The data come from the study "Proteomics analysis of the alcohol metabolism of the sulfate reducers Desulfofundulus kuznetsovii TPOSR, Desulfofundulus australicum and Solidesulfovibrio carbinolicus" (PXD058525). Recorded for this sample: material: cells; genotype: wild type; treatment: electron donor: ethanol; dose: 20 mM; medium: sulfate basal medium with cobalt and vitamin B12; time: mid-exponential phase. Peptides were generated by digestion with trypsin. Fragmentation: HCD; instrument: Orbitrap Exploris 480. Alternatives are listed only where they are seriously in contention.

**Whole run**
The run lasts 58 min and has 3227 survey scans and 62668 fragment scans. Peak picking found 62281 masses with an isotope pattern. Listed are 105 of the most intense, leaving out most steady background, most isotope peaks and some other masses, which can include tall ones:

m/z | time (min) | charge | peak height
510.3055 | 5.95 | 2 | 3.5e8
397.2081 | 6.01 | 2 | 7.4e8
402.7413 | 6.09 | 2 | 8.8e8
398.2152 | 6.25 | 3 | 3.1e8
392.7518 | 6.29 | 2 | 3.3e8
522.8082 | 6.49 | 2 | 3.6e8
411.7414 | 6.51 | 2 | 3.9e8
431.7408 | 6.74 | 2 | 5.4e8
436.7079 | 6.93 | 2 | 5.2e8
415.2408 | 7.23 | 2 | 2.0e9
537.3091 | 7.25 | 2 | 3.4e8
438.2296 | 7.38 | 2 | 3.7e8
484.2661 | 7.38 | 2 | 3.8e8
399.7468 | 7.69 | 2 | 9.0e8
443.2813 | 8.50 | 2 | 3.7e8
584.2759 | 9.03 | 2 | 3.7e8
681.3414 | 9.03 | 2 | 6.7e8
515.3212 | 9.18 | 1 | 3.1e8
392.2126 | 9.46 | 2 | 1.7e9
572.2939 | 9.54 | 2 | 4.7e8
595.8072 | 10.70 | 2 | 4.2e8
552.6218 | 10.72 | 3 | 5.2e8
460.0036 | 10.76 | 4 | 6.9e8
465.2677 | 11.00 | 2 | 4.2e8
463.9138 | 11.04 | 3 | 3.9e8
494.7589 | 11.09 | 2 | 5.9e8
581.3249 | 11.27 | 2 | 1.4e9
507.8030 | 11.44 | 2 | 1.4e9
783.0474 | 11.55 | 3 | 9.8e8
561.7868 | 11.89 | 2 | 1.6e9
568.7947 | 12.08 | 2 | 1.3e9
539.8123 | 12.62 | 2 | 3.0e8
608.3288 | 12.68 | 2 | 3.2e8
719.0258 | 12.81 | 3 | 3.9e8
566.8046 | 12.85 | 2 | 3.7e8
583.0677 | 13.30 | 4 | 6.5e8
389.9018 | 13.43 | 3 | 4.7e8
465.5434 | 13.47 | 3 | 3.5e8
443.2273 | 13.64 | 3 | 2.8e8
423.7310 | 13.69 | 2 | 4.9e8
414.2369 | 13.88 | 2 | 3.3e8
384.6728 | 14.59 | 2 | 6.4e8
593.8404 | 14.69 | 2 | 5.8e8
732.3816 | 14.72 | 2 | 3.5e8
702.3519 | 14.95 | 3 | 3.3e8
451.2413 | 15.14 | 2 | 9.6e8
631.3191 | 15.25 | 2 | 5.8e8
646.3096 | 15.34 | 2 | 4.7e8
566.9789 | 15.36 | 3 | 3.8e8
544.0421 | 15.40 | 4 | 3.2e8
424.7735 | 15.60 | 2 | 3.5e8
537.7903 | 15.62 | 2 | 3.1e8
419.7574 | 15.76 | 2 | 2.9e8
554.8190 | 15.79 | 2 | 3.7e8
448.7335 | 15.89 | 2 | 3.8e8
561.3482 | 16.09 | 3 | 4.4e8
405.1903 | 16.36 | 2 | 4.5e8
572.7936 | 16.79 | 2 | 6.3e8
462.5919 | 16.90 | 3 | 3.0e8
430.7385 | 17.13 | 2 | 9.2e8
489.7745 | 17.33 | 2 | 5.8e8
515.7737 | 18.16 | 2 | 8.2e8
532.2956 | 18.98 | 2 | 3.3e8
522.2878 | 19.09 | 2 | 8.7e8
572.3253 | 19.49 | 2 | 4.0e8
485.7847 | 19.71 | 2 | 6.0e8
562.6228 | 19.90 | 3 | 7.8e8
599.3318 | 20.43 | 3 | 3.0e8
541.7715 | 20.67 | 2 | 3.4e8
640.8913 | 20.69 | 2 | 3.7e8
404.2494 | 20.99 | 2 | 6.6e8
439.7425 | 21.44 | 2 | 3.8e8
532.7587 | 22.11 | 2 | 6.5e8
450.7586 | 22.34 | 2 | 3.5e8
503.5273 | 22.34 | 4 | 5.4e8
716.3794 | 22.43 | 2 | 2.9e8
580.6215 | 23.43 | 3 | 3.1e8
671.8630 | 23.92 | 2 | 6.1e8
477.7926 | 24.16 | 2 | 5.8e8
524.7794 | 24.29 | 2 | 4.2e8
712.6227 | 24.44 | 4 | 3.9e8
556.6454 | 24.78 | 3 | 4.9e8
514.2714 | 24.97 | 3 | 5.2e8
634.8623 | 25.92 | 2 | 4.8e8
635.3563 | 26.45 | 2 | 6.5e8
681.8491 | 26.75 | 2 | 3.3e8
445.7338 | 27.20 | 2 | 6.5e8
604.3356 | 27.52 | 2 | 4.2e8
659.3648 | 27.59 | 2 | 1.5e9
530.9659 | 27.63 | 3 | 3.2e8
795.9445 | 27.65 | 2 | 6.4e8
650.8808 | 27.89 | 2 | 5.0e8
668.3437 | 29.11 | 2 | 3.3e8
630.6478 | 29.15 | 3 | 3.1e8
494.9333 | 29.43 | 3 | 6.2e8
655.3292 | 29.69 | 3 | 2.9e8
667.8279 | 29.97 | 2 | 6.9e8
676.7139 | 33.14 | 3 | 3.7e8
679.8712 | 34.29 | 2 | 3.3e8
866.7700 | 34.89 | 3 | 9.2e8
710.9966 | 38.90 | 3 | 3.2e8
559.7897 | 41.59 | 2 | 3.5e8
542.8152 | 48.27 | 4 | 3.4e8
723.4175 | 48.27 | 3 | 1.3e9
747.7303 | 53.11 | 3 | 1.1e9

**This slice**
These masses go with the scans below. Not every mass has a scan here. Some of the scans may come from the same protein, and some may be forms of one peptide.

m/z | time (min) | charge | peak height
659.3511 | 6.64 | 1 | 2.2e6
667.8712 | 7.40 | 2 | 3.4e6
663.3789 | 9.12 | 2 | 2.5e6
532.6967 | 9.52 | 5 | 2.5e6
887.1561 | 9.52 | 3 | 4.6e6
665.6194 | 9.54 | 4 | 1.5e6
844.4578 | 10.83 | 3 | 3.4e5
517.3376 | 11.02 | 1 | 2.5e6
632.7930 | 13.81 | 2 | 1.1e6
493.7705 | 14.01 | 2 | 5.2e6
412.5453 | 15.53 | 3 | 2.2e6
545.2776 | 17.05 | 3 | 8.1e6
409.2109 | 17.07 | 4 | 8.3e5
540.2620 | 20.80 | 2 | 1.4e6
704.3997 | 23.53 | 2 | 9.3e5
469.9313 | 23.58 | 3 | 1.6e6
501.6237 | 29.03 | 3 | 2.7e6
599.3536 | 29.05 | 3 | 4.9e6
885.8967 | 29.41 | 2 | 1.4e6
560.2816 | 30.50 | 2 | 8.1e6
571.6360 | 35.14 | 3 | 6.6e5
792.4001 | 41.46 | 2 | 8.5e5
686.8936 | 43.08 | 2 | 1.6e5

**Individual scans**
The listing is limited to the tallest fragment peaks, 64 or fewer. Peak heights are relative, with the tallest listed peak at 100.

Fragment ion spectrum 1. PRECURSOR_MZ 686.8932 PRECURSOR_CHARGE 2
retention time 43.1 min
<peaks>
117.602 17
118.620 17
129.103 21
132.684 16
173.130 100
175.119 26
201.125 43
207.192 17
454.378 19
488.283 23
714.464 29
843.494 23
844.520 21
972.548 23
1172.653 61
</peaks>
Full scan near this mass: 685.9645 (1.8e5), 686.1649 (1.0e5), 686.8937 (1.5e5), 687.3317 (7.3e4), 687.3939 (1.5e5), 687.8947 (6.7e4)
Best hit: SISLEELILEAR - 99%
Source protein: Magnesium/cobalt efflux protein (C3Y92_12040, A0A4P6HL95, Solidesulfovibrio carbinolicus)
Marked peaks: 173.130 = a2 | 175.119 = y1 | 201.125 = b2 | 488.283 = y4 | 714.464 = y6 | 843.494 = y7 | 972.548 = y8 | 1172.653 = y10

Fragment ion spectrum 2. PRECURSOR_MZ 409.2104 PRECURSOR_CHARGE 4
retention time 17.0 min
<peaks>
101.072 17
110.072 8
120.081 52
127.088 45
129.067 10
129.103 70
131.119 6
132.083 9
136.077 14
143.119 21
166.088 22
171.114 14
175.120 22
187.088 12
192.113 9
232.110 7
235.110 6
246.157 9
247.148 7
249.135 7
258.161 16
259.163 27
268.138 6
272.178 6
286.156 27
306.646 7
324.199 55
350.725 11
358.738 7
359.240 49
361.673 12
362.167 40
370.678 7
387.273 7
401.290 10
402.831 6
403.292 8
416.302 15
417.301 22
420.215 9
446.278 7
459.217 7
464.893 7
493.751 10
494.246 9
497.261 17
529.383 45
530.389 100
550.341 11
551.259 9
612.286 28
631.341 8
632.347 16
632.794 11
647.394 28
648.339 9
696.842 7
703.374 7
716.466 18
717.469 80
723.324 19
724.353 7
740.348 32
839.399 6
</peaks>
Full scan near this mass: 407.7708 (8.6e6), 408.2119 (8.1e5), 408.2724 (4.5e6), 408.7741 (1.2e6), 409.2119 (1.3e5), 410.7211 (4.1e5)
Best hit: AGLKYDFVQDNHAR - 99%
Source protein: dTDP-4-dehydrorhamnose 3,5-epimerase (rfbC, A0A4P6HKZ6, Solidesulfovibrio carbinolicus)
Marked peaks: 101.072 = a2 | 110.072 = immonium H | 120.081 = immonium F | 129.067 = b2 | 136.077 = immonium Y | 175.120 = y1 | 192.113 = y3^2+ | 246.157 = y2 | 249.135 = y4^2+ | 306.646 = y5^2+ | 361.673 = y6-18^2+ | 362.167 = y6-17^2+ | 370.678 = y6^2+ | 420.215 = y7^2+ | 464.893 = y11^3+ | 493.751 = y8^2+ | 497.261 = y4 | 551.259 = y9^2+ | 612.286 = y5 | 632.794 = y10^2+ | 648.339 = b6 | 696.842 = y11^2+ | 723.324 = y6-17 | 740.348 = y6

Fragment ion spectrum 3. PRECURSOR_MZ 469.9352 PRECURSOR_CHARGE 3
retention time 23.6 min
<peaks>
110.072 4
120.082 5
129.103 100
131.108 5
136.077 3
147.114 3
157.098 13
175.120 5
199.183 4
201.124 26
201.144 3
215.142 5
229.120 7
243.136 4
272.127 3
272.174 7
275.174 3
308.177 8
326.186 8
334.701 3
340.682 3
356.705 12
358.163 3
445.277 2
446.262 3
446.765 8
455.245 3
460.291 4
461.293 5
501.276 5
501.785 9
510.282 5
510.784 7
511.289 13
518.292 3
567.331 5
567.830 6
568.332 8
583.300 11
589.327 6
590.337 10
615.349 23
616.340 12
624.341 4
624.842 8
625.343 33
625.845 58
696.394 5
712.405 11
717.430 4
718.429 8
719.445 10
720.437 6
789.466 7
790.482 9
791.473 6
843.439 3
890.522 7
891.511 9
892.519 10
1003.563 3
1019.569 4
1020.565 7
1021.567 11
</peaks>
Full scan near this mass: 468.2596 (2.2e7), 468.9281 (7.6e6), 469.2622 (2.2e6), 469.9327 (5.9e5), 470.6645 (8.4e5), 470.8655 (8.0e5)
Best hit: GLHFQLPPATQAK - 99%
Source protein: dTDP-4-dehydrorhamnose 3,5-epimerase (rfbC, A0A4P6HKZ6, Solidesulfovibrio carbinolicus)
Marked peaks: 110.072 = immonium H | 120.082 = immonium F | 129.103 = y1-18 | 147.114 = y1 | 201.124 = y2-17 | 308.177 = b3 | 356.705 = y7^2+ | 455.245 = b4 | 501.276 = y5-17 | 518.292 = y5 | 583.300 = b5 | 615.349 = y6 | 696.394 = b6 | 712.405 = y7

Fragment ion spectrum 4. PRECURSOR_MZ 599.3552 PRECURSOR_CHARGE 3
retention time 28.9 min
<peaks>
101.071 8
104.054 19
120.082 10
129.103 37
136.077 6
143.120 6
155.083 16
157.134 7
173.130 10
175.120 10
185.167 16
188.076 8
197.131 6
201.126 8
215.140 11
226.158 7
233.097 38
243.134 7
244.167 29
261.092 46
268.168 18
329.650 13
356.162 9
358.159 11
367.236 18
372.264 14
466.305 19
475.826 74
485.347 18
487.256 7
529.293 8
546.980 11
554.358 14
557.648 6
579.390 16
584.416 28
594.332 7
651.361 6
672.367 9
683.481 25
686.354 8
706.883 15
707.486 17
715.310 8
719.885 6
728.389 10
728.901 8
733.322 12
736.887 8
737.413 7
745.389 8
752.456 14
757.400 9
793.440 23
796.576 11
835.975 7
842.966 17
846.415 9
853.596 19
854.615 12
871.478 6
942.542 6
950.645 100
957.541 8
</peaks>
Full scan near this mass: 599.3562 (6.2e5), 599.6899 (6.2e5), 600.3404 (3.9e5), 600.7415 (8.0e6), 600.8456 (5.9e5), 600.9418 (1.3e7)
Best hit: MEVSQTGIPGLVVIKPK - 99%
Source protein: dTDP-4-dehydrorhamnose 3,5-epimerase (rfbC, A0A4P6HKZ6, Solidesulfovibrio carbinolicus)
Marked peaks: 101.071 = immonium Q | 104.054 = immonium M | 129.103 = y1-18 | 155.083 = int. PG | 226.158 = y2-18 | 233.097 = a2 | 244.167 = y2 | 261.092 = b2 | 268.168 = int. GIP | 367.236 = int. PGLV | 372.264 = y3 | 466.305 = int. PGLVV | 475.826 = y9^2+ | 485.347 = y4 | 579.390 = int. PGLVVI | 584.416 = y5 | 683.481 = y6 | 715.310 = b7-18 | 733.322 = b7 | 796.576 = y7 | 846.415 = b8 | 853.596 = y8 | 950.645 = y9

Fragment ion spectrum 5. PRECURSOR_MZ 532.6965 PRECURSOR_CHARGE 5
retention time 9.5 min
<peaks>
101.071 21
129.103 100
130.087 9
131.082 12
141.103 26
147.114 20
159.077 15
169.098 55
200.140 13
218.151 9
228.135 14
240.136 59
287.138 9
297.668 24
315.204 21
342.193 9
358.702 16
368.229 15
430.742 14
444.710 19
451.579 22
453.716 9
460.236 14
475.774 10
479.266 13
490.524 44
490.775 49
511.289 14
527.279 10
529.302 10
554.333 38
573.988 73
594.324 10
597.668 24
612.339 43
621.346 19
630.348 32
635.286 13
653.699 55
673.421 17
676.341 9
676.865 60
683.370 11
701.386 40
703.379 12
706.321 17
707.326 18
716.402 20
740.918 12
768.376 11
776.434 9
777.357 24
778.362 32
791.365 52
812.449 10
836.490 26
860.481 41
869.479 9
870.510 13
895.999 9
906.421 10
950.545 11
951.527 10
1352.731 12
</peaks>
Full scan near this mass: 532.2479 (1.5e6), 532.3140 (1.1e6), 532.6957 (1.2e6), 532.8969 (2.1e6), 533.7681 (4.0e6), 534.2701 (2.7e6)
Best hit: KLDATTAPAAPAAKPADAQTSKPAAPAK - 99%
Source protein: Peptidoglycan-binding protein (C3Y92_17665, A0A4V0YR89, Solidesulfovibrio carbinolicus)
Marked peaks: 101.071 = immonium Q | 129.103 = y1-18 | 130.087 = y1-17 | 141.103 = int. AP-28 | 147.114 = y1 | 169.098 = int. AP | 200.140 = y2-18 | 218.151 = y2 | 240.136 = int. APA | 315.204 = y3 | 342.193 = b7-18^2+ | 368.229 = y4-18 | 451.579 = y14^3+ | 479.266 = int. PAAPAA | 511.289 = b5-18 | 529.302 = b5 | 554.333 = y6 | 573.988 = y18^3+ | 597.668 = y19^3+ | 612.339 = b6-18 | 621.346 = y20^3+ | 630.348 = b6 | 653.699 = y21^3+ | 676.865 = y14^2+ | 683.370 = b7-18 | 701.386 = b7 | 740.918 = y15^2+ | 776.434 = y16^2+ | 860.481 = y18^2+ | 869.479 = b9 | 870.510 = y9 | 895.999 = y19^2+ | 1352.731 = y14
Probable second peptide in the scan: SAQAAEEAMR/2 at m/z 532.25, with 159.077 = b2 | 287.138 = b3 | 635.286 = y5 | 706.321 = y6 | 777.357 = y7

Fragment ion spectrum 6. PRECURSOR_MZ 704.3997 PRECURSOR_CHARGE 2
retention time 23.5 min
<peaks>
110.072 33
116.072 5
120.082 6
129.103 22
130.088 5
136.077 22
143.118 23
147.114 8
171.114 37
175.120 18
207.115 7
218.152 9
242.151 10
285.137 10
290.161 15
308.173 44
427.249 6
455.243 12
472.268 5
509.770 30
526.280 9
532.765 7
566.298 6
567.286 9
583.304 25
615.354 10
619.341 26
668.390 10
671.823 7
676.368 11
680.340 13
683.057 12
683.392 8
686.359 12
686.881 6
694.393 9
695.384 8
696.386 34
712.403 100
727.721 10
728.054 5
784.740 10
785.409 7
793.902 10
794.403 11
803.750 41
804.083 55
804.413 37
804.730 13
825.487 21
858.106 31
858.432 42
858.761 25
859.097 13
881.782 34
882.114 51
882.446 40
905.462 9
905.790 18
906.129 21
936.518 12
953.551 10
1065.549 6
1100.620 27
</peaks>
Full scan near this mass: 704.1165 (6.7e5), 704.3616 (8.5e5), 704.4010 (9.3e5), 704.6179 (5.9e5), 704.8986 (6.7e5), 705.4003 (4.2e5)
The same neutral mass as scan 3, in a different charge state and at about the same time. Recurring here: that scan's b3, b4, b5, b6, y1, y6 and y7.
Best hit: GLHFQLPPATQAK - 90%
Source protein: dTDP-4-dehydrorhamnose 3,5-epimerase (rfbC, A0A4P6HKZ6, Solidesulfovibrio carbinolicus)
Marked peaks: 110.072 = immonium H | 120.082 = immonium F | 129.103 = y1-18 | 130.088 = y1-17 | 143.118 = a2 | 147.114 = y1 | 171.114 = b2 | 218.152 = y2 | 290.161 = b3-18 | 308.173 = b3 | 427.249 = a4 | 455.243 = b4 | 472.268 = b9-18^2+ | 526.280 = int. LHFQ | 566.298 = int. PPATQA | 583.304 = b5 | 615.354 = y6 | 619.341 = y11^2+ | 668.390 = a6 | 694.393 = y7-18 | 695.384 = precursor-18^2+ | 696.386 = b6 | 712.403 = y7 | 825.487 = y8 | 936.518 = y9-17 | 953.551 = y9 | 1100.620 = y10

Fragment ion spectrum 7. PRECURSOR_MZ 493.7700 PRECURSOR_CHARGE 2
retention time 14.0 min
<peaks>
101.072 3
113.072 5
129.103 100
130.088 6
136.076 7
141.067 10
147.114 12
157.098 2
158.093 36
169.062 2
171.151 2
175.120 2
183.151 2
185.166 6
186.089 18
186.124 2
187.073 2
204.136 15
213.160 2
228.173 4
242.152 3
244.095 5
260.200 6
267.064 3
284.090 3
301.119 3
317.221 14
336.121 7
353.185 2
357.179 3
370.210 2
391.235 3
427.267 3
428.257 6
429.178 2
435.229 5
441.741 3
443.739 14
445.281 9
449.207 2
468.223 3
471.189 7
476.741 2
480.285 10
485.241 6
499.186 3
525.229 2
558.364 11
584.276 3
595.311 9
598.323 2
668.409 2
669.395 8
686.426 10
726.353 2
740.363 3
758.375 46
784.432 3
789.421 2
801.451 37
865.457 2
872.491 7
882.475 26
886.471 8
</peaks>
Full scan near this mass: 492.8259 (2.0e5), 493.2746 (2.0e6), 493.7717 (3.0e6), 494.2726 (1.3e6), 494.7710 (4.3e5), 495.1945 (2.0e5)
Best hit: NADQLQLGK - 99%
Source protein: Peptidoglycan-binding protein (C3Y92_17665, A0A4V0YR89, Solidesulfovibrio carbinolicus)
Marked peaks: 101.072 = immonium Q | 129.103 = y1-18 | 130.088 = y1-17 | 147.114 = y1 | 158.093 = a2 | 169.062 = b2-17 | 186.089 = b2 | 186.124 = y2-18 | 204.136 = y2 | 284.090 = b3-17 | 301.119 = b3 | 317.221 = y3 | 357.179 = int. DQL | 370.210 = int. QLQ | 427.267 = y4-18 | 428.257 = y4-17 | 429.178 = b4 | 445.281 = y4 | 485.241 = int. DQLQ | 525.229 = b5-17 | 558.364 = y5 | 669.395 = y6-17 | 686.426 = y6 | 784.432 = y7-17 | 801.451 = y7 | 872.491 = y8

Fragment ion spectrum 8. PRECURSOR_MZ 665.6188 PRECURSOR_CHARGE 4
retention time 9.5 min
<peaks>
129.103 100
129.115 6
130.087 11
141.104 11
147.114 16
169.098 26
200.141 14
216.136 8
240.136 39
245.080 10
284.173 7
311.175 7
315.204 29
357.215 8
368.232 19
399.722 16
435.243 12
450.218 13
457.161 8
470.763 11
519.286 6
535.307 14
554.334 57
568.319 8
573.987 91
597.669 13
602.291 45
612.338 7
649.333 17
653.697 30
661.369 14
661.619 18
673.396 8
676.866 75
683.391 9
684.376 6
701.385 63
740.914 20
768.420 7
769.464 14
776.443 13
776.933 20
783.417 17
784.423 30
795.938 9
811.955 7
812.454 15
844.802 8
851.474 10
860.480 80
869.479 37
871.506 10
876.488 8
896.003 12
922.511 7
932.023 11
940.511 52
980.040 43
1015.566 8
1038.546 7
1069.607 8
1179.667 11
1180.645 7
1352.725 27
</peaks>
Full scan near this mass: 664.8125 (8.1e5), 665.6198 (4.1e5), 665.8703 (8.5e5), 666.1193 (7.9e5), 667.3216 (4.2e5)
The same neutral mass as scan 5, at another charge and at about the same time. Recurring here: scan 5's y14^2+, y15^2+, y16^2+, y18^2+, y18^3+, y19^2+, y19^3+ and y21^3+.
Best hit: KLDATTAPAAPAAKPADAQTSKPAAPAK - 99%
Source protein: Peptidoglycan-binding protein (C3Y92_17665, A0A4V0YR89, Solidesulfovibrio carbinolicus)
Marked peaks: 129.103 = y1-18 | 130.087 = y1-17 | 141.104 = int. AP-28 | 147.114 = y1 | 169.098 = int. AP | 200.141 = y2-18 | 216.136 = int. SK | 240.136 = int. APA | 311.175 = int. APAA | 315.204 = y3 | 357.215 = b3 | 368.232 = y4-18 | 399.722 = b8^2+ | 435.243 = b9^2+ | 470.763 = b10^2+ | 519.286 = b11^2+ | 535.307 = y11^2+ | 554.334 = y6 | 573.987 = y18^3+ | 597.669 = y19^3+ | 612.338 = b6-18 | 653.697 = y21^3+ | 661.369 = precursor-17^4+ | 661.619 = precursor-17^4+ iso1 | 673.396 = a7 | 676.866 = y14^2+ | 701.385 = b7 | 740.914 = y15^2+ | 768.420 = y25^3+ | 769.464 = y8 | 776.443 = y16^2+ | 795.938 = b17^2+ | 811.955 = y17^2+ | 851.474 = b9-18 | 860.480 = y18^2+ | 869.479 = b9 | 896.003 = y19^2+ | 922.511 = b10-18 | 940.511 = b10 | 980.040 = y21^2+ | 1015.566 = y22^2+ | 1069.607 = y11 | 1352.725 = y14

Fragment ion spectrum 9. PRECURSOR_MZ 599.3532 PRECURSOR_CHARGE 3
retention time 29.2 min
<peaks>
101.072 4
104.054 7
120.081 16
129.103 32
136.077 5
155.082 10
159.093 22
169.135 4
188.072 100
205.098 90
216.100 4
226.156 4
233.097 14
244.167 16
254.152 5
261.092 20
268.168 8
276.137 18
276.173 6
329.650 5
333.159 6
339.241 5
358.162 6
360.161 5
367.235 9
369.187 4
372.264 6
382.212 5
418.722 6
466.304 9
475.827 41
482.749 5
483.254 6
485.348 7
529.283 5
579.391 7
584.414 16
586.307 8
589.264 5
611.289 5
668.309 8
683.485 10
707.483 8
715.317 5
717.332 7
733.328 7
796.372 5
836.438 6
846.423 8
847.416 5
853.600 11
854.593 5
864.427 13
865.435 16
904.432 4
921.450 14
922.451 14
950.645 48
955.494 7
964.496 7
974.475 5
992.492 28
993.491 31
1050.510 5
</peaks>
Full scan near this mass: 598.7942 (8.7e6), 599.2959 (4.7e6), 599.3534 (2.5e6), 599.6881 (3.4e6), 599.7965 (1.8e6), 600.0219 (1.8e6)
The same precursor as scan 4 and at about the same time. Shared peaks include scan 4's y2, y3, y4, y5, y6, y8, y9 and y9^2+.
Best hit: MEVSQTGIPGLVVIKPK - 99%
Source protein: dTDP-4-dehydrorhamnose 3,5-epimerase (rfbC, A0A4P6HKZ6, Solidesulfovibrio carbinolicus)
Marked peaks: 101.072 = immonium Q | 104.054 = immonium M | 129.103 = y1-18 | 226.156 = y2-18 | 233.097 = a2 | 244.167 = y2 | 261.092 = b2 | 268.168 = int. GIP | 339.241 = int. IKP | 360.161 = b3 | 367.235 = int. PGLV | 372.264 = y3 | 466.304 = int. PGLVV | 475.827 = y9^2+ | 485.348 = y4 | 579.391 = int. PGLVVI | 584.414 = y5 | 683.485 = y6 | 715.317 = b7-18 | 733.328 = b7 | 853.600 = y8 | 950.645 = y9

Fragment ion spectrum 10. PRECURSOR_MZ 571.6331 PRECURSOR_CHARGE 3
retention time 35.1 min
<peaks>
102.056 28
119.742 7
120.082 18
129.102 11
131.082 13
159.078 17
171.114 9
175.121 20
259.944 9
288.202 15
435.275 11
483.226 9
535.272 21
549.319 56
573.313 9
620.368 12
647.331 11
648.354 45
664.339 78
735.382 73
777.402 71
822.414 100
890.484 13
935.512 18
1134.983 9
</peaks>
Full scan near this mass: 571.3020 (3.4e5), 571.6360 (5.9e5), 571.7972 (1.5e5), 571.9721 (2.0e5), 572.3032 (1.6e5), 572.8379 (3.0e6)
Best hit: KWYGIELSADNFLR via the M+1 peak - 90%
Source protein: dTDP-4-dehydrorhamnose 3,5-epimerase (rfbC, A0A4P6HKZ6, Solidesulfovibrio carbinolicus)
Marked peaks: 102.056 = immonium E | 120.082 = immonium F | 131.082 = int. SA-28 | 159.078 = int. SA | 171.114 = int. GI | 175.121 = y1 | 288.202 = y2 | 435.275 = y3 | 535.272 = b4 | 549.319 = y4 | 647.331 = y5-17 | 648.354 = b5 | 664.339 = y5 | 735.382 = y6 | 777.402 = b6 | 822.414 = y7 | 890.484 = b7 | 935.512 = y8

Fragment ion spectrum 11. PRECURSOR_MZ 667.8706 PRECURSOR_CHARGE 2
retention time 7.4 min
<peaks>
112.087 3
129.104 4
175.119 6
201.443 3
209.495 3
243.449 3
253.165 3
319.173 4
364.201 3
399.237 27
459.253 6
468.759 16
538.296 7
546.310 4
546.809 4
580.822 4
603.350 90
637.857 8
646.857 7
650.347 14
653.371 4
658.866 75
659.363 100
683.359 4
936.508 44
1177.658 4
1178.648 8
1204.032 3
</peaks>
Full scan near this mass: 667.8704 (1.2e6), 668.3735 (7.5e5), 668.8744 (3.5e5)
Best hit: ELRPGVHQVSGR - 99%
Source protein: Magnesium/cobalt efflux protein (C3Y92_12040, A0A4P6HL95, Solidesulfovibrio carbinolicus)
Marked peaks: 112.087 = immonium R-17 | 175.119 = y1 | 319.173 = y3 | 399.237 = b3 | 459.253 = b8^2+ | 468.759 = y9^2+ | 538.296 = y10-17^2+ | 546.310 = y5 | 546.809 = y10^2+ | 580.822 = b11^2+ | 603.350 = y11^2+ | 658.866 = precursor-18^2+ | 659.363 = precursor-17^2+ | 683.359 = y6 | 936.508 = y9

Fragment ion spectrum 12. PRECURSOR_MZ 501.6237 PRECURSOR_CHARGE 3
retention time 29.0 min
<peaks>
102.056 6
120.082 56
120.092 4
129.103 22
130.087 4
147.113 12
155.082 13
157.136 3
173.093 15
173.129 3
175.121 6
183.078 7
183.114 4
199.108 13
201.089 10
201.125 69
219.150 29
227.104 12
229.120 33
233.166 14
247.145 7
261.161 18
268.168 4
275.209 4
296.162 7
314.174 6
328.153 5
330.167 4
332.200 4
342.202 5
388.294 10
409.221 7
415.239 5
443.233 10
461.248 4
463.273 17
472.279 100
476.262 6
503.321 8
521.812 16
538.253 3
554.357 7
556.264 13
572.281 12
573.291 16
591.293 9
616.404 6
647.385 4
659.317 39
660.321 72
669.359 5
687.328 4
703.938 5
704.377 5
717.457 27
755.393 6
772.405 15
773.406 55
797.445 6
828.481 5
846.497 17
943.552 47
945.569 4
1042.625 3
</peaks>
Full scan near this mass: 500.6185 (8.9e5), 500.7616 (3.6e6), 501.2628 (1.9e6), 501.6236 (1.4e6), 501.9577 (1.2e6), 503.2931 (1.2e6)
Best hit: EALFVPETLDLKK - 99%
Source protein: Magnesium/cobalt efflux protein (C3Y92_12040, A0A4P6HL95, Solidesulfovibrio carbinolicus)
Marked peaks: 102.056 = a1 | 120.082 = immonium F | 129.103 = y1-18 | 130.087 = y1-17 | 147.113 = y1 | 173.093 = a2 | 183.078 = b2-18 | 199.108 = int. PE-28 | 201.089 = b2 | 219.150 = int. FV-28 | 227.104 = int. PE | 233.166 = int. LF-28 | 247.145 = int. FV | 261.161 = int. LF | 275.209 = y2 | 296.162 = b3-18 | 314.174 = b3 | 328.153 = int. PET | 330.167 = int. TLD | 332.200 = int. ALF | 388.294 = y3 | 415.239 = y7-17^2+ | 443.233 = b4-18 | 461.248 = b4 | 463.273 = y8-18^2+ | 472.279 = y8^2+ | 503.321 = y4 | 521.812 = y9^2+ | 556.264 = int. PETLD | 616.404 = y5 | 717.457 = y6 | 828.481 = y7-18 | 846.497 = y7 | 943.552 = y8 | 1042.625 = y9
Probable second peptide in the scan: DLLSYAYR/2 at m/z 500.76, with 175.121 = y1 | 229.120 = b2 | 342.202 = b3 | 409.221 = y3 | 659.317 = y5 | 772.405 = y6

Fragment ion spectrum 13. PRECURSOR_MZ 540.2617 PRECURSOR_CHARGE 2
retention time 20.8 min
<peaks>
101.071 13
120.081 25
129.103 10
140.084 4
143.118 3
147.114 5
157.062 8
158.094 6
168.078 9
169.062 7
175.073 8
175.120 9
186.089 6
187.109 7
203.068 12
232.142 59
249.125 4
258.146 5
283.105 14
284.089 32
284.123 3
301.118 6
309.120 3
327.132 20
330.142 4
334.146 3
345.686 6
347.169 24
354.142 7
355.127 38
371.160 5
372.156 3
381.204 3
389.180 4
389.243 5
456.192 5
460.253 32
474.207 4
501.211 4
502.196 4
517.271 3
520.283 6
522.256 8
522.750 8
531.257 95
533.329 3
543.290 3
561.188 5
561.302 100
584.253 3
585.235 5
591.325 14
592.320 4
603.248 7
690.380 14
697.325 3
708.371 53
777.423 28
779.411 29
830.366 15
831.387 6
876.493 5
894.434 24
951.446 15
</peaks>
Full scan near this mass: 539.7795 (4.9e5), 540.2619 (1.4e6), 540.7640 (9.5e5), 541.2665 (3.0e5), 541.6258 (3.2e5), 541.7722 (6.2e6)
Best hit: QGDAFTLDGR - 99%
Source protein: Magnesium/cobalt efflux protein (C3Y92_12040, A0A4P6HL95, Solidesulfovibrio carbinolicus)
Marked peaks: 101.071 = a1 | 120.081 = immonium F | 158.094 = a2 | 168.078 = b2-18 | 169.062 = b2-17 | 175.120 = y1 | 186.089 = b2 | 232.142 = y2 | 249.125 = int. FT | 283.105 = b3-18 | 284.089 = b3-17 | 301.118 = b3 | 330.142 = y3-17 | 345.686 = y6-18^2+ | 347.169 = y3 | 354.142 = b4-18 | 355.127 = b4-17 | 372.156 = b4 | 381.204 = y7-18^2+ | 460.253 = y4 | 501.211 = b5-18 | 502.196 = b5-17 | 531.257 = precursor-18^2+ | 543.290 = y5-18 | 561.302 = y5 | 603.248 = b6-17 | 708.371 = y6 | 779.411 = y7 | 830.366 = b8-18 | 894.434 = y8 | 951.446 = y9
Probable second peptide in the scan: SDVSVAMIEK/2 at m/z 539.78, with 147.114 = y1 | 203.068 = b2 | 389.243 = y3 | 520.283 = y4 | 777.423 = y7 | 876.493 = y8

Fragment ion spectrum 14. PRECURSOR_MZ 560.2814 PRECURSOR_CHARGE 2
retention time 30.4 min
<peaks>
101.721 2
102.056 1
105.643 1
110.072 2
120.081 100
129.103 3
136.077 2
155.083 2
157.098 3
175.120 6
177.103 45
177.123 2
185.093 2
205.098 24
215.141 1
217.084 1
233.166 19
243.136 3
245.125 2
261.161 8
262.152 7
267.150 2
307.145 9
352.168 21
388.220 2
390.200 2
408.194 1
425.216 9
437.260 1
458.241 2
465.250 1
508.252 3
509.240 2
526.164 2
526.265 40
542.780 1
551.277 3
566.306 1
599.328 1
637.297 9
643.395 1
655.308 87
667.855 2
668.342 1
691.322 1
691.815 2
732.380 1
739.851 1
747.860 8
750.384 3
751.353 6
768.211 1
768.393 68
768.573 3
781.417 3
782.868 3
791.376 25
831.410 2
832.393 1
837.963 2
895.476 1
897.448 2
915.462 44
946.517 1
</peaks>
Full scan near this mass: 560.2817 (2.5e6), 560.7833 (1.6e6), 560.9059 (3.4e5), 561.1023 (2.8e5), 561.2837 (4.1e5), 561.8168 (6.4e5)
Best hit: GFFLETYSR - 99%
Source protein: dTDP-4-dehydrorhamnose 3,5-epimerase (rfbC, A0A4P6HKZ6, Solidesulfovibrio carbinolicus)
Marked peaks: 102.056 = immonium E | 120.081 = immonium F | 136.077 = immonium Y | 175.120 = y1 | 177.103 = a2 | 205.098 = b2 | 215.141 = int. LE-28 | 233.166 = int. FL-28 | 243.136 = int. LE | 245.125 = y2-17 | 261.161 = int. FL | 262.152 = y2 | 352.168 = b3 | 408.194 = y3-17 | 425.216 = y3 | 437.260 = a4 | 465.250 = b4 | 508.252 = y4-18 | 509.240 = y4-17 | 526.265 = y4 | 551.277 = precursor-18^2+ | 637.297 = y5-18 | 655.308 = y5 | 750.384 = y6-18 | 768.393 = y6 | 897.448 = y7-18 | 915.462 = y7

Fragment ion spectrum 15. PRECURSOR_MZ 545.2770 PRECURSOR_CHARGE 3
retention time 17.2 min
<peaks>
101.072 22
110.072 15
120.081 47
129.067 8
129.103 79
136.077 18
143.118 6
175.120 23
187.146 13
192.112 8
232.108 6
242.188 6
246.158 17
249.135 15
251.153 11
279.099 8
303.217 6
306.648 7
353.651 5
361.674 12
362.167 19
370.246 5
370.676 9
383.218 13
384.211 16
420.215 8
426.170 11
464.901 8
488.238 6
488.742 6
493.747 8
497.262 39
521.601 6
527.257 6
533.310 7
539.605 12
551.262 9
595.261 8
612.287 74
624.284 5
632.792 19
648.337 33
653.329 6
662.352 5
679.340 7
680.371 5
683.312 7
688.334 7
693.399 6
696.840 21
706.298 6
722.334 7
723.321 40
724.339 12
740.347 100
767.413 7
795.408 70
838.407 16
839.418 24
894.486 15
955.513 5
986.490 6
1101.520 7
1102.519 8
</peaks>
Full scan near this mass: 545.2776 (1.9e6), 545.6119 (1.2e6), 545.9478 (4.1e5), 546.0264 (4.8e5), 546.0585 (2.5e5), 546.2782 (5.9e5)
The same neutral mass as scan 2, at another charge and at about the same time. Shared peaks include scan 2's y5^2+, y6, y6^2+, y7^2+, y8^2+, y9^2+, y10^2+ and y11^2+.
Best hit: AGLKYDFVQDNHAR - 99%
Source protein: dTDP-4-dehydrorhamnose 3,5-epimerase (rfbC, A0A4P6HKZ6, Solidesulfovibrio carbinolicus)
Marked peaks: 101.072 = a2 | 110.072 = immonium H | 120.081 = immonium F | 129.067 = b2 | 136.077 = immonium Y | 175.120 = y1 | 192.112 = y3^2+ | 242.188 = int. LK | 246.158 = y2 | 249.135 = y4^2+ | 279.099 = int. YD | 306.648 = y5^2+ | 361.674 = y6-18^2+ | 362.167 = y6-17^2+ | 370.246 = b4 | 370.676 = y6^2+ | 383.218 = y3 | 420.215 = y7^2+ | 426.170 = int. YDF | 493.747 = y8^2+ | 497.262 = y4 | 521.601 = y13^3+ | 533.310 = b5 | 539.605 = precursor-17^3+ | 551.262 = y9^2+ | 595.261 = y5-17 | 612.287 = y5 | 624.284 = y10-17^2+ | 632.792 = y10^2+ | 648.337 = b6 | 688.334 = y11-17^2+ | 696.840 = y11^2+ | 722.334 = y6-18 | 723.321 = y6-17 | 740.347 = y6 | 767.413 = a7 | 795.408 = b7 | 839.418 = y7 | 894.486 = b8 | 986.490 = y8 | 1101.520 = y9 | 1102.519 = y9 iso1

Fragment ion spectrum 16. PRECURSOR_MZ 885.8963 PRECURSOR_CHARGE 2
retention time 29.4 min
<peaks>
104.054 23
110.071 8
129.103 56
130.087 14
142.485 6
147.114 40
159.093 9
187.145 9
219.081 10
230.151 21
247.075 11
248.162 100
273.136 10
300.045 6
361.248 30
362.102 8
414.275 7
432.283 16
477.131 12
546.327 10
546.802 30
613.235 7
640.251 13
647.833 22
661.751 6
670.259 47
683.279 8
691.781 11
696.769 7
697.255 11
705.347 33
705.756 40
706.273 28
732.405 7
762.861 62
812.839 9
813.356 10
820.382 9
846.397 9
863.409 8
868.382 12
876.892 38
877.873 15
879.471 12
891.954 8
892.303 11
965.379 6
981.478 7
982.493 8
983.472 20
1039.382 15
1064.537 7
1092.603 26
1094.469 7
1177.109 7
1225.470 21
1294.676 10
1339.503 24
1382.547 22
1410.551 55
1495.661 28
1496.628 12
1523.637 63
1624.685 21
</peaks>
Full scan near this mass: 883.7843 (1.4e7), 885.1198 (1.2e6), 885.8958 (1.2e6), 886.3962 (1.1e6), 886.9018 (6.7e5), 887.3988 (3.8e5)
Best hit: MDDDSDGRFWNALTK - 99%
Source protein: Magnesium/cobalt efflux protein (C3Y92_12040, A0A4P6HL95, Solidesulfovibrio carbinolicus)
Marked peaks: 104.054 = immonium M | 129.103 = y1-18 | 130.087 = y1-17 | 147.114 = y1 | 159.093 = immonium W | 219.081 = a2 | 230.151 = y2-18 | 247.075 = b2 | 248.162 = y2 | 361.248 = y3 | 362.102 = b3 | 414.275 = y4-18 | 432.283 = y4 | 477.131 = b4 | 546.327 = y5 | 546.802 = y9^2+ | 613.235 = b10^2+ | 647.833 = y11^2+ | 661.751 = b11-17^2+ | 670.259 = b11^2+ | 696.769 = b12-18^2+ | 697.255 = b12-17^2+ | 705.347 = y12^2+ | 732.405 = y6 | 762.861 = y13^2+ | 812.839 = b14^2+ | 820.382 = y14^2+ | 876.892 = precursor-18^2+ | 879.471 = y7 | 892.303 = b8 | 1039.382 = b9 | 1092.603 = y9 | 1225.470 = b10 | 1294.676 = y11 | 1339.503 = b11 | 1382.547 = a12 | 1410.551 = b12 | 1523.637 = b13 | 1624.685 = b14

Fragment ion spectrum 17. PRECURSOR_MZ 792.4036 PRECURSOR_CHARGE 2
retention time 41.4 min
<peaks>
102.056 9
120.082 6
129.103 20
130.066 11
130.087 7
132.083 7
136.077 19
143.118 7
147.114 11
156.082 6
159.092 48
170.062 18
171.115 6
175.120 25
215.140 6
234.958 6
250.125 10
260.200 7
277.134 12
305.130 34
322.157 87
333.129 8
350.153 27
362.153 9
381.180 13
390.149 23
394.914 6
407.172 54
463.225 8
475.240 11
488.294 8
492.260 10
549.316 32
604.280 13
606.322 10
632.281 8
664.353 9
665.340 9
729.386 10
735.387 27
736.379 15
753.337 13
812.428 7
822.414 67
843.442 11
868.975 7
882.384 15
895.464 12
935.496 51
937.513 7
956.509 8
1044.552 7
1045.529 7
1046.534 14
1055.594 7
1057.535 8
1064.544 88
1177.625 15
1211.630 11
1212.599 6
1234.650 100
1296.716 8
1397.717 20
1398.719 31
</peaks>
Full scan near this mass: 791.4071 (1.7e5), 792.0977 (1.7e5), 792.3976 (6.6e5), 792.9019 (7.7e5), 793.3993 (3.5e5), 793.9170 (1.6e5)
Best hit: WYGIELSADNFLR - 99%
Source protein: dTDP-4-dehydrorhamnose 3,5-epimerase (rfbC, A0A4P6HKZ6, Solidesulfovibrio carbinolicus)
Marked peaks: 102.056 = immonium E | 120.082 = immonium F | 136.077 = immonium Y | 143.118 = int. GI-28 | 159.092 = immonium W | 171.115 = int. GI | 175.120 = y1 | 322.157 = a2 | 350.153 = b2 | 407.172 = b3 | 549.316 = y4 | 664.353 = y5 | 735.387 = y6 | 822.414 = y7 | 935.496 = y8 | 1046.534 = y9-18 | 1064.544 = y9 | 1177.625 = y10 | 1234.650 = y11 | 1397.717 = y12 | 1398.719 = y12 iso1

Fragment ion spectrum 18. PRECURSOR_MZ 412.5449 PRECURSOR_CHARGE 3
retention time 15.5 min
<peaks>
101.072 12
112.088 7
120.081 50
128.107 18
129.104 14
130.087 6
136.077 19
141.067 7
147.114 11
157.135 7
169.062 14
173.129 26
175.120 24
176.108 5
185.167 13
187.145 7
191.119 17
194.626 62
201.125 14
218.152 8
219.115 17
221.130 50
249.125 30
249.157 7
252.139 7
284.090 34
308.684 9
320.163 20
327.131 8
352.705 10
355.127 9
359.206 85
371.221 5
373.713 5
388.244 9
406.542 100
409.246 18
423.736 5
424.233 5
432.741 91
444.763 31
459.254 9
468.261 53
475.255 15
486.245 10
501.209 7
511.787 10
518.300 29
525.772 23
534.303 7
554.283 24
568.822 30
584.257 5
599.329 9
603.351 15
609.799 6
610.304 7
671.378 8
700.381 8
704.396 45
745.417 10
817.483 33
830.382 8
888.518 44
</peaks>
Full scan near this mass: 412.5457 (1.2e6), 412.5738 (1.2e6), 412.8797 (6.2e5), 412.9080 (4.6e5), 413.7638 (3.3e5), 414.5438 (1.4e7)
Best hit: QGDAFTLDGRR - 99%
Source protein: Magnesium/cobalt efflux protein (C3Y92_12040, A0A4P6HL95, Solidesulfovibrio carbinolicus)
Marked peaks: 101.072 = a1 | 112.088 = immonium R-17 | 120.081 = immonium F | 169.062 = b2-17 | 175.120 = y1 | 191.119 = int. AF-28 | 194.626 = y3^2+ | 219.115 = int. AF | 221.130 = int. FT-28 | 249.125 = int. FT | 252.139 = y4^2+ | 284.090 = b3-17 | 308.684 = y5^2+ | 320.163 = int. AFT | 355.127 = b4-17 | 359.206 = y6^2+ | 371.221 = y3-17 | 388.244 = y3 | 406.542 = precursor-18^3+ | 423.736 = y7-18^2+ | 424.233 = y7-18^2+ iso1 | 432.741 = y7^2+ | 459.254 = y8-18^2+ | 468.261 = y8^2+ | 486.245 = y4-17 | 501.209 = b5-18 | 525.772 = y9^2+ | 554.283 = y10^2+ | 599.329 = y5-17 | 700.381 = y6-17
Probable second peptide in the scan: VTFALTKEQAK/3 at m/z 412.57, with 147.114 = y1 | 201.125 = b2 | 218.152 = y2 | 475.255 = y4 | 603.351 = y5 | 704.396 = y6 | 817.483 = y7 | 888.518 = y8

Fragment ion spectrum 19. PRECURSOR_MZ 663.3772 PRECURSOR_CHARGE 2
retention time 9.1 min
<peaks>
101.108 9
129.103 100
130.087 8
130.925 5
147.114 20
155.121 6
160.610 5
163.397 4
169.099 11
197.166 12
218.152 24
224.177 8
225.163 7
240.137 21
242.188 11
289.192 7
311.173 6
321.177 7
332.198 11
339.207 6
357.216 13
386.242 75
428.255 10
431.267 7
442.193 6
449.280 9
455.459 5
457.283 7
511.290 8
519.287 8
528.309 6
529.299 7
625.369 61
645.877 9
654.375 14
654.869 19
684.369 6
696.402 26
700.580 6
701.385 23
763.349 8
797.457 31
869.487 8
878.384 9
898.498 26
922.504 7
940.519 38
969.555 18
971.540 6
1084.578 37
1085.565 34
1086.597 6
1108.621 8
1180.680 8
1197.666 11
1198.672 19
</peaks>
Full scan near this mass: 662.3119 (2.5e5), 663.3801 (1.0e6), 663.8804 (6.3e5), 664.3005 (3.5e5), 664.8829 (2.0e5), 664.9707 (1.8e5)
Against scan 8, the neutral mass is about 1333.71 Da lighter. Shared peaks include that scan's b3, b7, b9, b10, b11^2+ and y1.
Best hit: KLDATTAPAAPAAK - 99%
Source protein: Peptidoglycan-binding protein (C3Y92_17665, A0A4V0YR89, Solidesulfovibrio carbinolicus)
Marked peaks: 101.108 = a1 | 129.103 = y1-18 | 130.087 = y1-17 | 147.114 = y1 | 169.099 = int. AP | 218.152 = y2 | 224.177 = b2-18 | 225.163 = b2-17 | 240.137 = int. APA | 242.188 = b2 | 289.192 = y3 | 311.173 = int. APAA | 339.207 = b3-18 | 357.216 = b3 | 386.242 = y4 | 428.255 = b4 | 457.283 = y5 | 511.290 = b5-18 | 519.287 = b11^2+ | 528.309 = y6 | 529.299 = b5 | 625.369 = y7 | 654.375 = precursor-18^2+ | 654.869 = precursor-17^2+ | 684.369 = b7-17 | 696.402 = y8 | 701.385 = b7 | 797.457 = y9 | 869.487 = b9 | 898.498 = y10 | 922.504 = b10-18 | 940.519 = b10 | 969.555 = y11 | 1084.578 = y12 | 1108.621 = b12 | 1197.666 = y13

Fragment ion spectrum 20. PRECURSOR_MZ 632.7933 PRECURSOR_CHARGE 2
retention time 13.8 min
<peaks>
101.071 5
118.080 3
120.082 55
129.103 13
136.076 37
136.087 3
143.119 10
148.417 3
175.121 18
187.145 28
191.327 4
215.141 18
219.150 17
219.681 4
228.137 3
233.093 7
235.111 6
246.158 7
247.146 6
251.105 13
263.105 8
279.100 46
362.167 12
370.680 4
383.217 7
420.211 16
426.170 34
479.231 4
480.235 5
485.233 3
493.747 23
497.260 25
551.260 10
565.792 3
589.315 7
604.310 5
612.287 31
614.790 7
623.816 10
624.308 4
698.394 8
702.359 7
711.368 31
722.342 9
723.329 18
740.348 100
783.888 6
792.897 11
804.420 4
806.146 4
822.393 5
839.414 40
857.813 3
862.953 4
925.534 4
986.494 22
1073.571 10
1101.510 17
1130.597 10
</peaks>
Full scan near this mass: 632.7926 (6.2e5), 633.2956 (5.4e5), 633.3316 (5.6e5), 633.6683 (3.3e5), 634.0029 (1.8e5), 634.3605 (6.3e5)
Relative to scan 15, this peptide measures about 369.24 Da lighter. The peaks in common include scan 15's y6, y6^2+, y7, y7^2+, y8, y8^2+, y9 and y9^2+. Shifted by that mass: that scan's b6 to 279.100 (b2 here), b7 to 426.170 (b3 here).
Best hit: YDFVQDNHAR - 99%
Source protein: dTDP-4-dehydrorhamnose 3,5-epimerase (rfbC, A0A4P6HKZ6, Solidesulfovibrio carbinolicus)
Marked peaks: 101.071 = immonium Q | 120.082 = immonium F | 136.076 = immonium Y | 175.121 = y1 | 219.150 = int. FV-28 | 228.137 = int. VQ | 235.111 = int. DF-28 | 246.158 = y2 | 247.146 = int. FV | 251.105 = a2 | 263.105 = int. DF | 279.100 = b2 | 362.167 = y6-17^2+ | 370.680 = y6^2+ | 383.217 = y3 | 420.211 = y7^2+ | 426.170 = b3 | 480.235 = y4-17 | 485.233 = y8-17^2+ | 493.747 = y8^2+ | 497.260 = y4 | 551.260 = y9^2+ | 612.287 = y5 | 722.342 = y6-18 | 723.329 = y6-17 | 740.348 = y6 | 822.393 = y7-17 | 839.414 = y7 | 986.494 = y8 | 1101.510 = y9

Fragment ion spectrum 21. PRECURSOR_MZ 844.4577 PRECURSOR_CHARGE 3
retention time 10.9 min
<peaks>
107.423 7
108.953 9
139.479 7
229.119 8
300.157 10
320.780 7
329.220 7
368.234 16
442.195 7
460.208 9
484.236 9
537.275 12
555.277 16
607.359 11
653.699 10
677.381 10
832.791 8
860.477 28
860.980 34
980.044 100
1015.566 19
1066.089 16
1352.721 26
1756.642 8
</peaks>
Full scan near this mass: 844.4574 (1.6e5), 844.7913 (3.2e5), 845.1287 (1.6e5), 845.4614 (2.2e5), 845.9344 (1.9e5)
Compared with scan 8, this peptide measures about 128.09 Da lighter. Recurring here: that scan's y14, y18^2+, y21^2+ and y22^2+. Moved by the same mass: that scan's b3 to 229.119 (b2 here).
Best hit: LDATTAPAAPAAKPADAQTSKPAAPAK - 90%
Source protein: Peptidoglycan-binding protein (C3Y92_17665, A0A4V0YR89, Solidesulfovibrio carbinolicus)
Marked peaks: 229.119 = b2 | 300.157 = b3 | 368.234 = y4-18 | 484.236 = b5-18 | 555.277 = b6-18 | 860.477 = y18^2+ | 860.980 = y18^2+ iso1 | 980.044 = y21^2+ | 1015.566 = y22^2+ | 1066.089 = y23^2+ | 1352.721 = y14

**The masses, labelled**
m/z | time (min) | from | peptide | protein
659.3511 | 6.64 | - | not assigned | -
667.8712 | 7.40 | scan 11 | ELRPGVHQVSGR | Magnesium/cobalt efflux protein (A0A4P6HL95)
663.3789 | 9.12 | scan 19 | KLDATTAPAAPAAK | Peptidoglycan-binding protein (A0A4V0YR89)
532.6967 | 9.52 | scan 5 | KLDATTAPAAPAAKPADAQTSKPAAPAK | Peptidoglycan-binding protein (A0A4V0YR89)
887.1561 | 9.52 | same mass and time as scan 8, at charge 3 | KLDATTAPAAPAAKPADAQTSKPAAPAK | Peptidoglycan-binding protein (A0A4V0YR89)
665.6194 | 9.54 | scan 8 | KLDATTAPAAPAAKPADAQTSKPAAPAK | Peptidoglycan-binding protein (A0A4V0YR89)
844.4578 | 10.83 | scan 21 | LDATTAPAAPAAKPADAQTSKPAAPAK | Peptidoglycan-binding protein (A0A4V0YR89)
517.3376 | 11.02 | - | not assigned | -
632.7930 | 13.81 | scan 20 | YDFVQDNHAR | rfbC
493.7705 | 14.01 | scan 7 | NADQLQLGK | Peptidoglycan-binding protein (A0A4V0YR89)
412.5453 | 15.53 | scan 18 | QGDAFTLDGRR | Magnesium/cobalt efflux protein (A0A4P6HL95)
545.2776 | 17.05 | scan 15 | AGLKYDFVQDNHAR | rfbC
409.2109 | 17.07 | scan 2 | AGLKYDFVQDNHAR | rfbC
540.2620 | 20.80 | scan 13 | QGDAFTLDGR | Magnesium/cobalt efflux protein (A0A4P6HL95)
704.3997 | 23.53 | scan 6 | GLHFQLPPATQAK | rfbC
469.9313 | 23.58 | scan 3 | GLHFQLPPATQAK | rfbC
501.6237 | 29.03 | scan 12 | EALFVPETLDLKK | Magnesium/cobalt efflux protein (A0A4P6HL95)
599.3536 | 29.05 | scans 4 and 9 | MEVSQTGIPGLVVIKPK | rfbC
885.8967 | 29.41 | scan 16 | MDDDSDGRFWNALTK | Magnesium/cobalt efflux protein (A0A4P6HL95)
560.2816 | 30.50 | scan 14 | GFFLETYSR | rfbC
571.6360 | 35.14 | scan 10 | KWYGIELSADNFLR via the M+1 peak | rfbC
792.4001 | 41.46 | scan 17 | WYGIELSADNFLR | rfbC
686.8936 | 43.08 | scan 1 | SISLEELILEAR | Magnesium/cobalt efflux protein (A0A4P6HL95)

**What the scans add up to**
- Scans 1, 11, 12, 13, 16 and 18: 6 peptides of Magnesium/cobalt efflux protein (C3Y92_12040, A0A4P6HL95, Solidesulfovibrio carbinolicus). These scans cover residues 1-15, 21-32, 129-141, 194-205 and 241-251 of its 272 residues.
- Scans 2, 3, 4, 6, 9, 10, 14, 15, 17 and 20: 7 peptides of dTDP-4-dehydrorhamnose 3,5-epimerase (rfbC, A0A4P6HKZ6, Solidesulfovibrio carbinolicus). These scans cover residues 1-17, 24-32, 38-51, 60-72 and 97-110 of its 185 residues.
- Scans 5, 7, 8, 19 and 21: 4 peptides of Peptidoglycan-binding protein (C3Y92_17665, A0A4V0YR89, Solidesulfovibrio carbinolicus). These scans cover residues 84-111 and 208-216 of its 225 residues.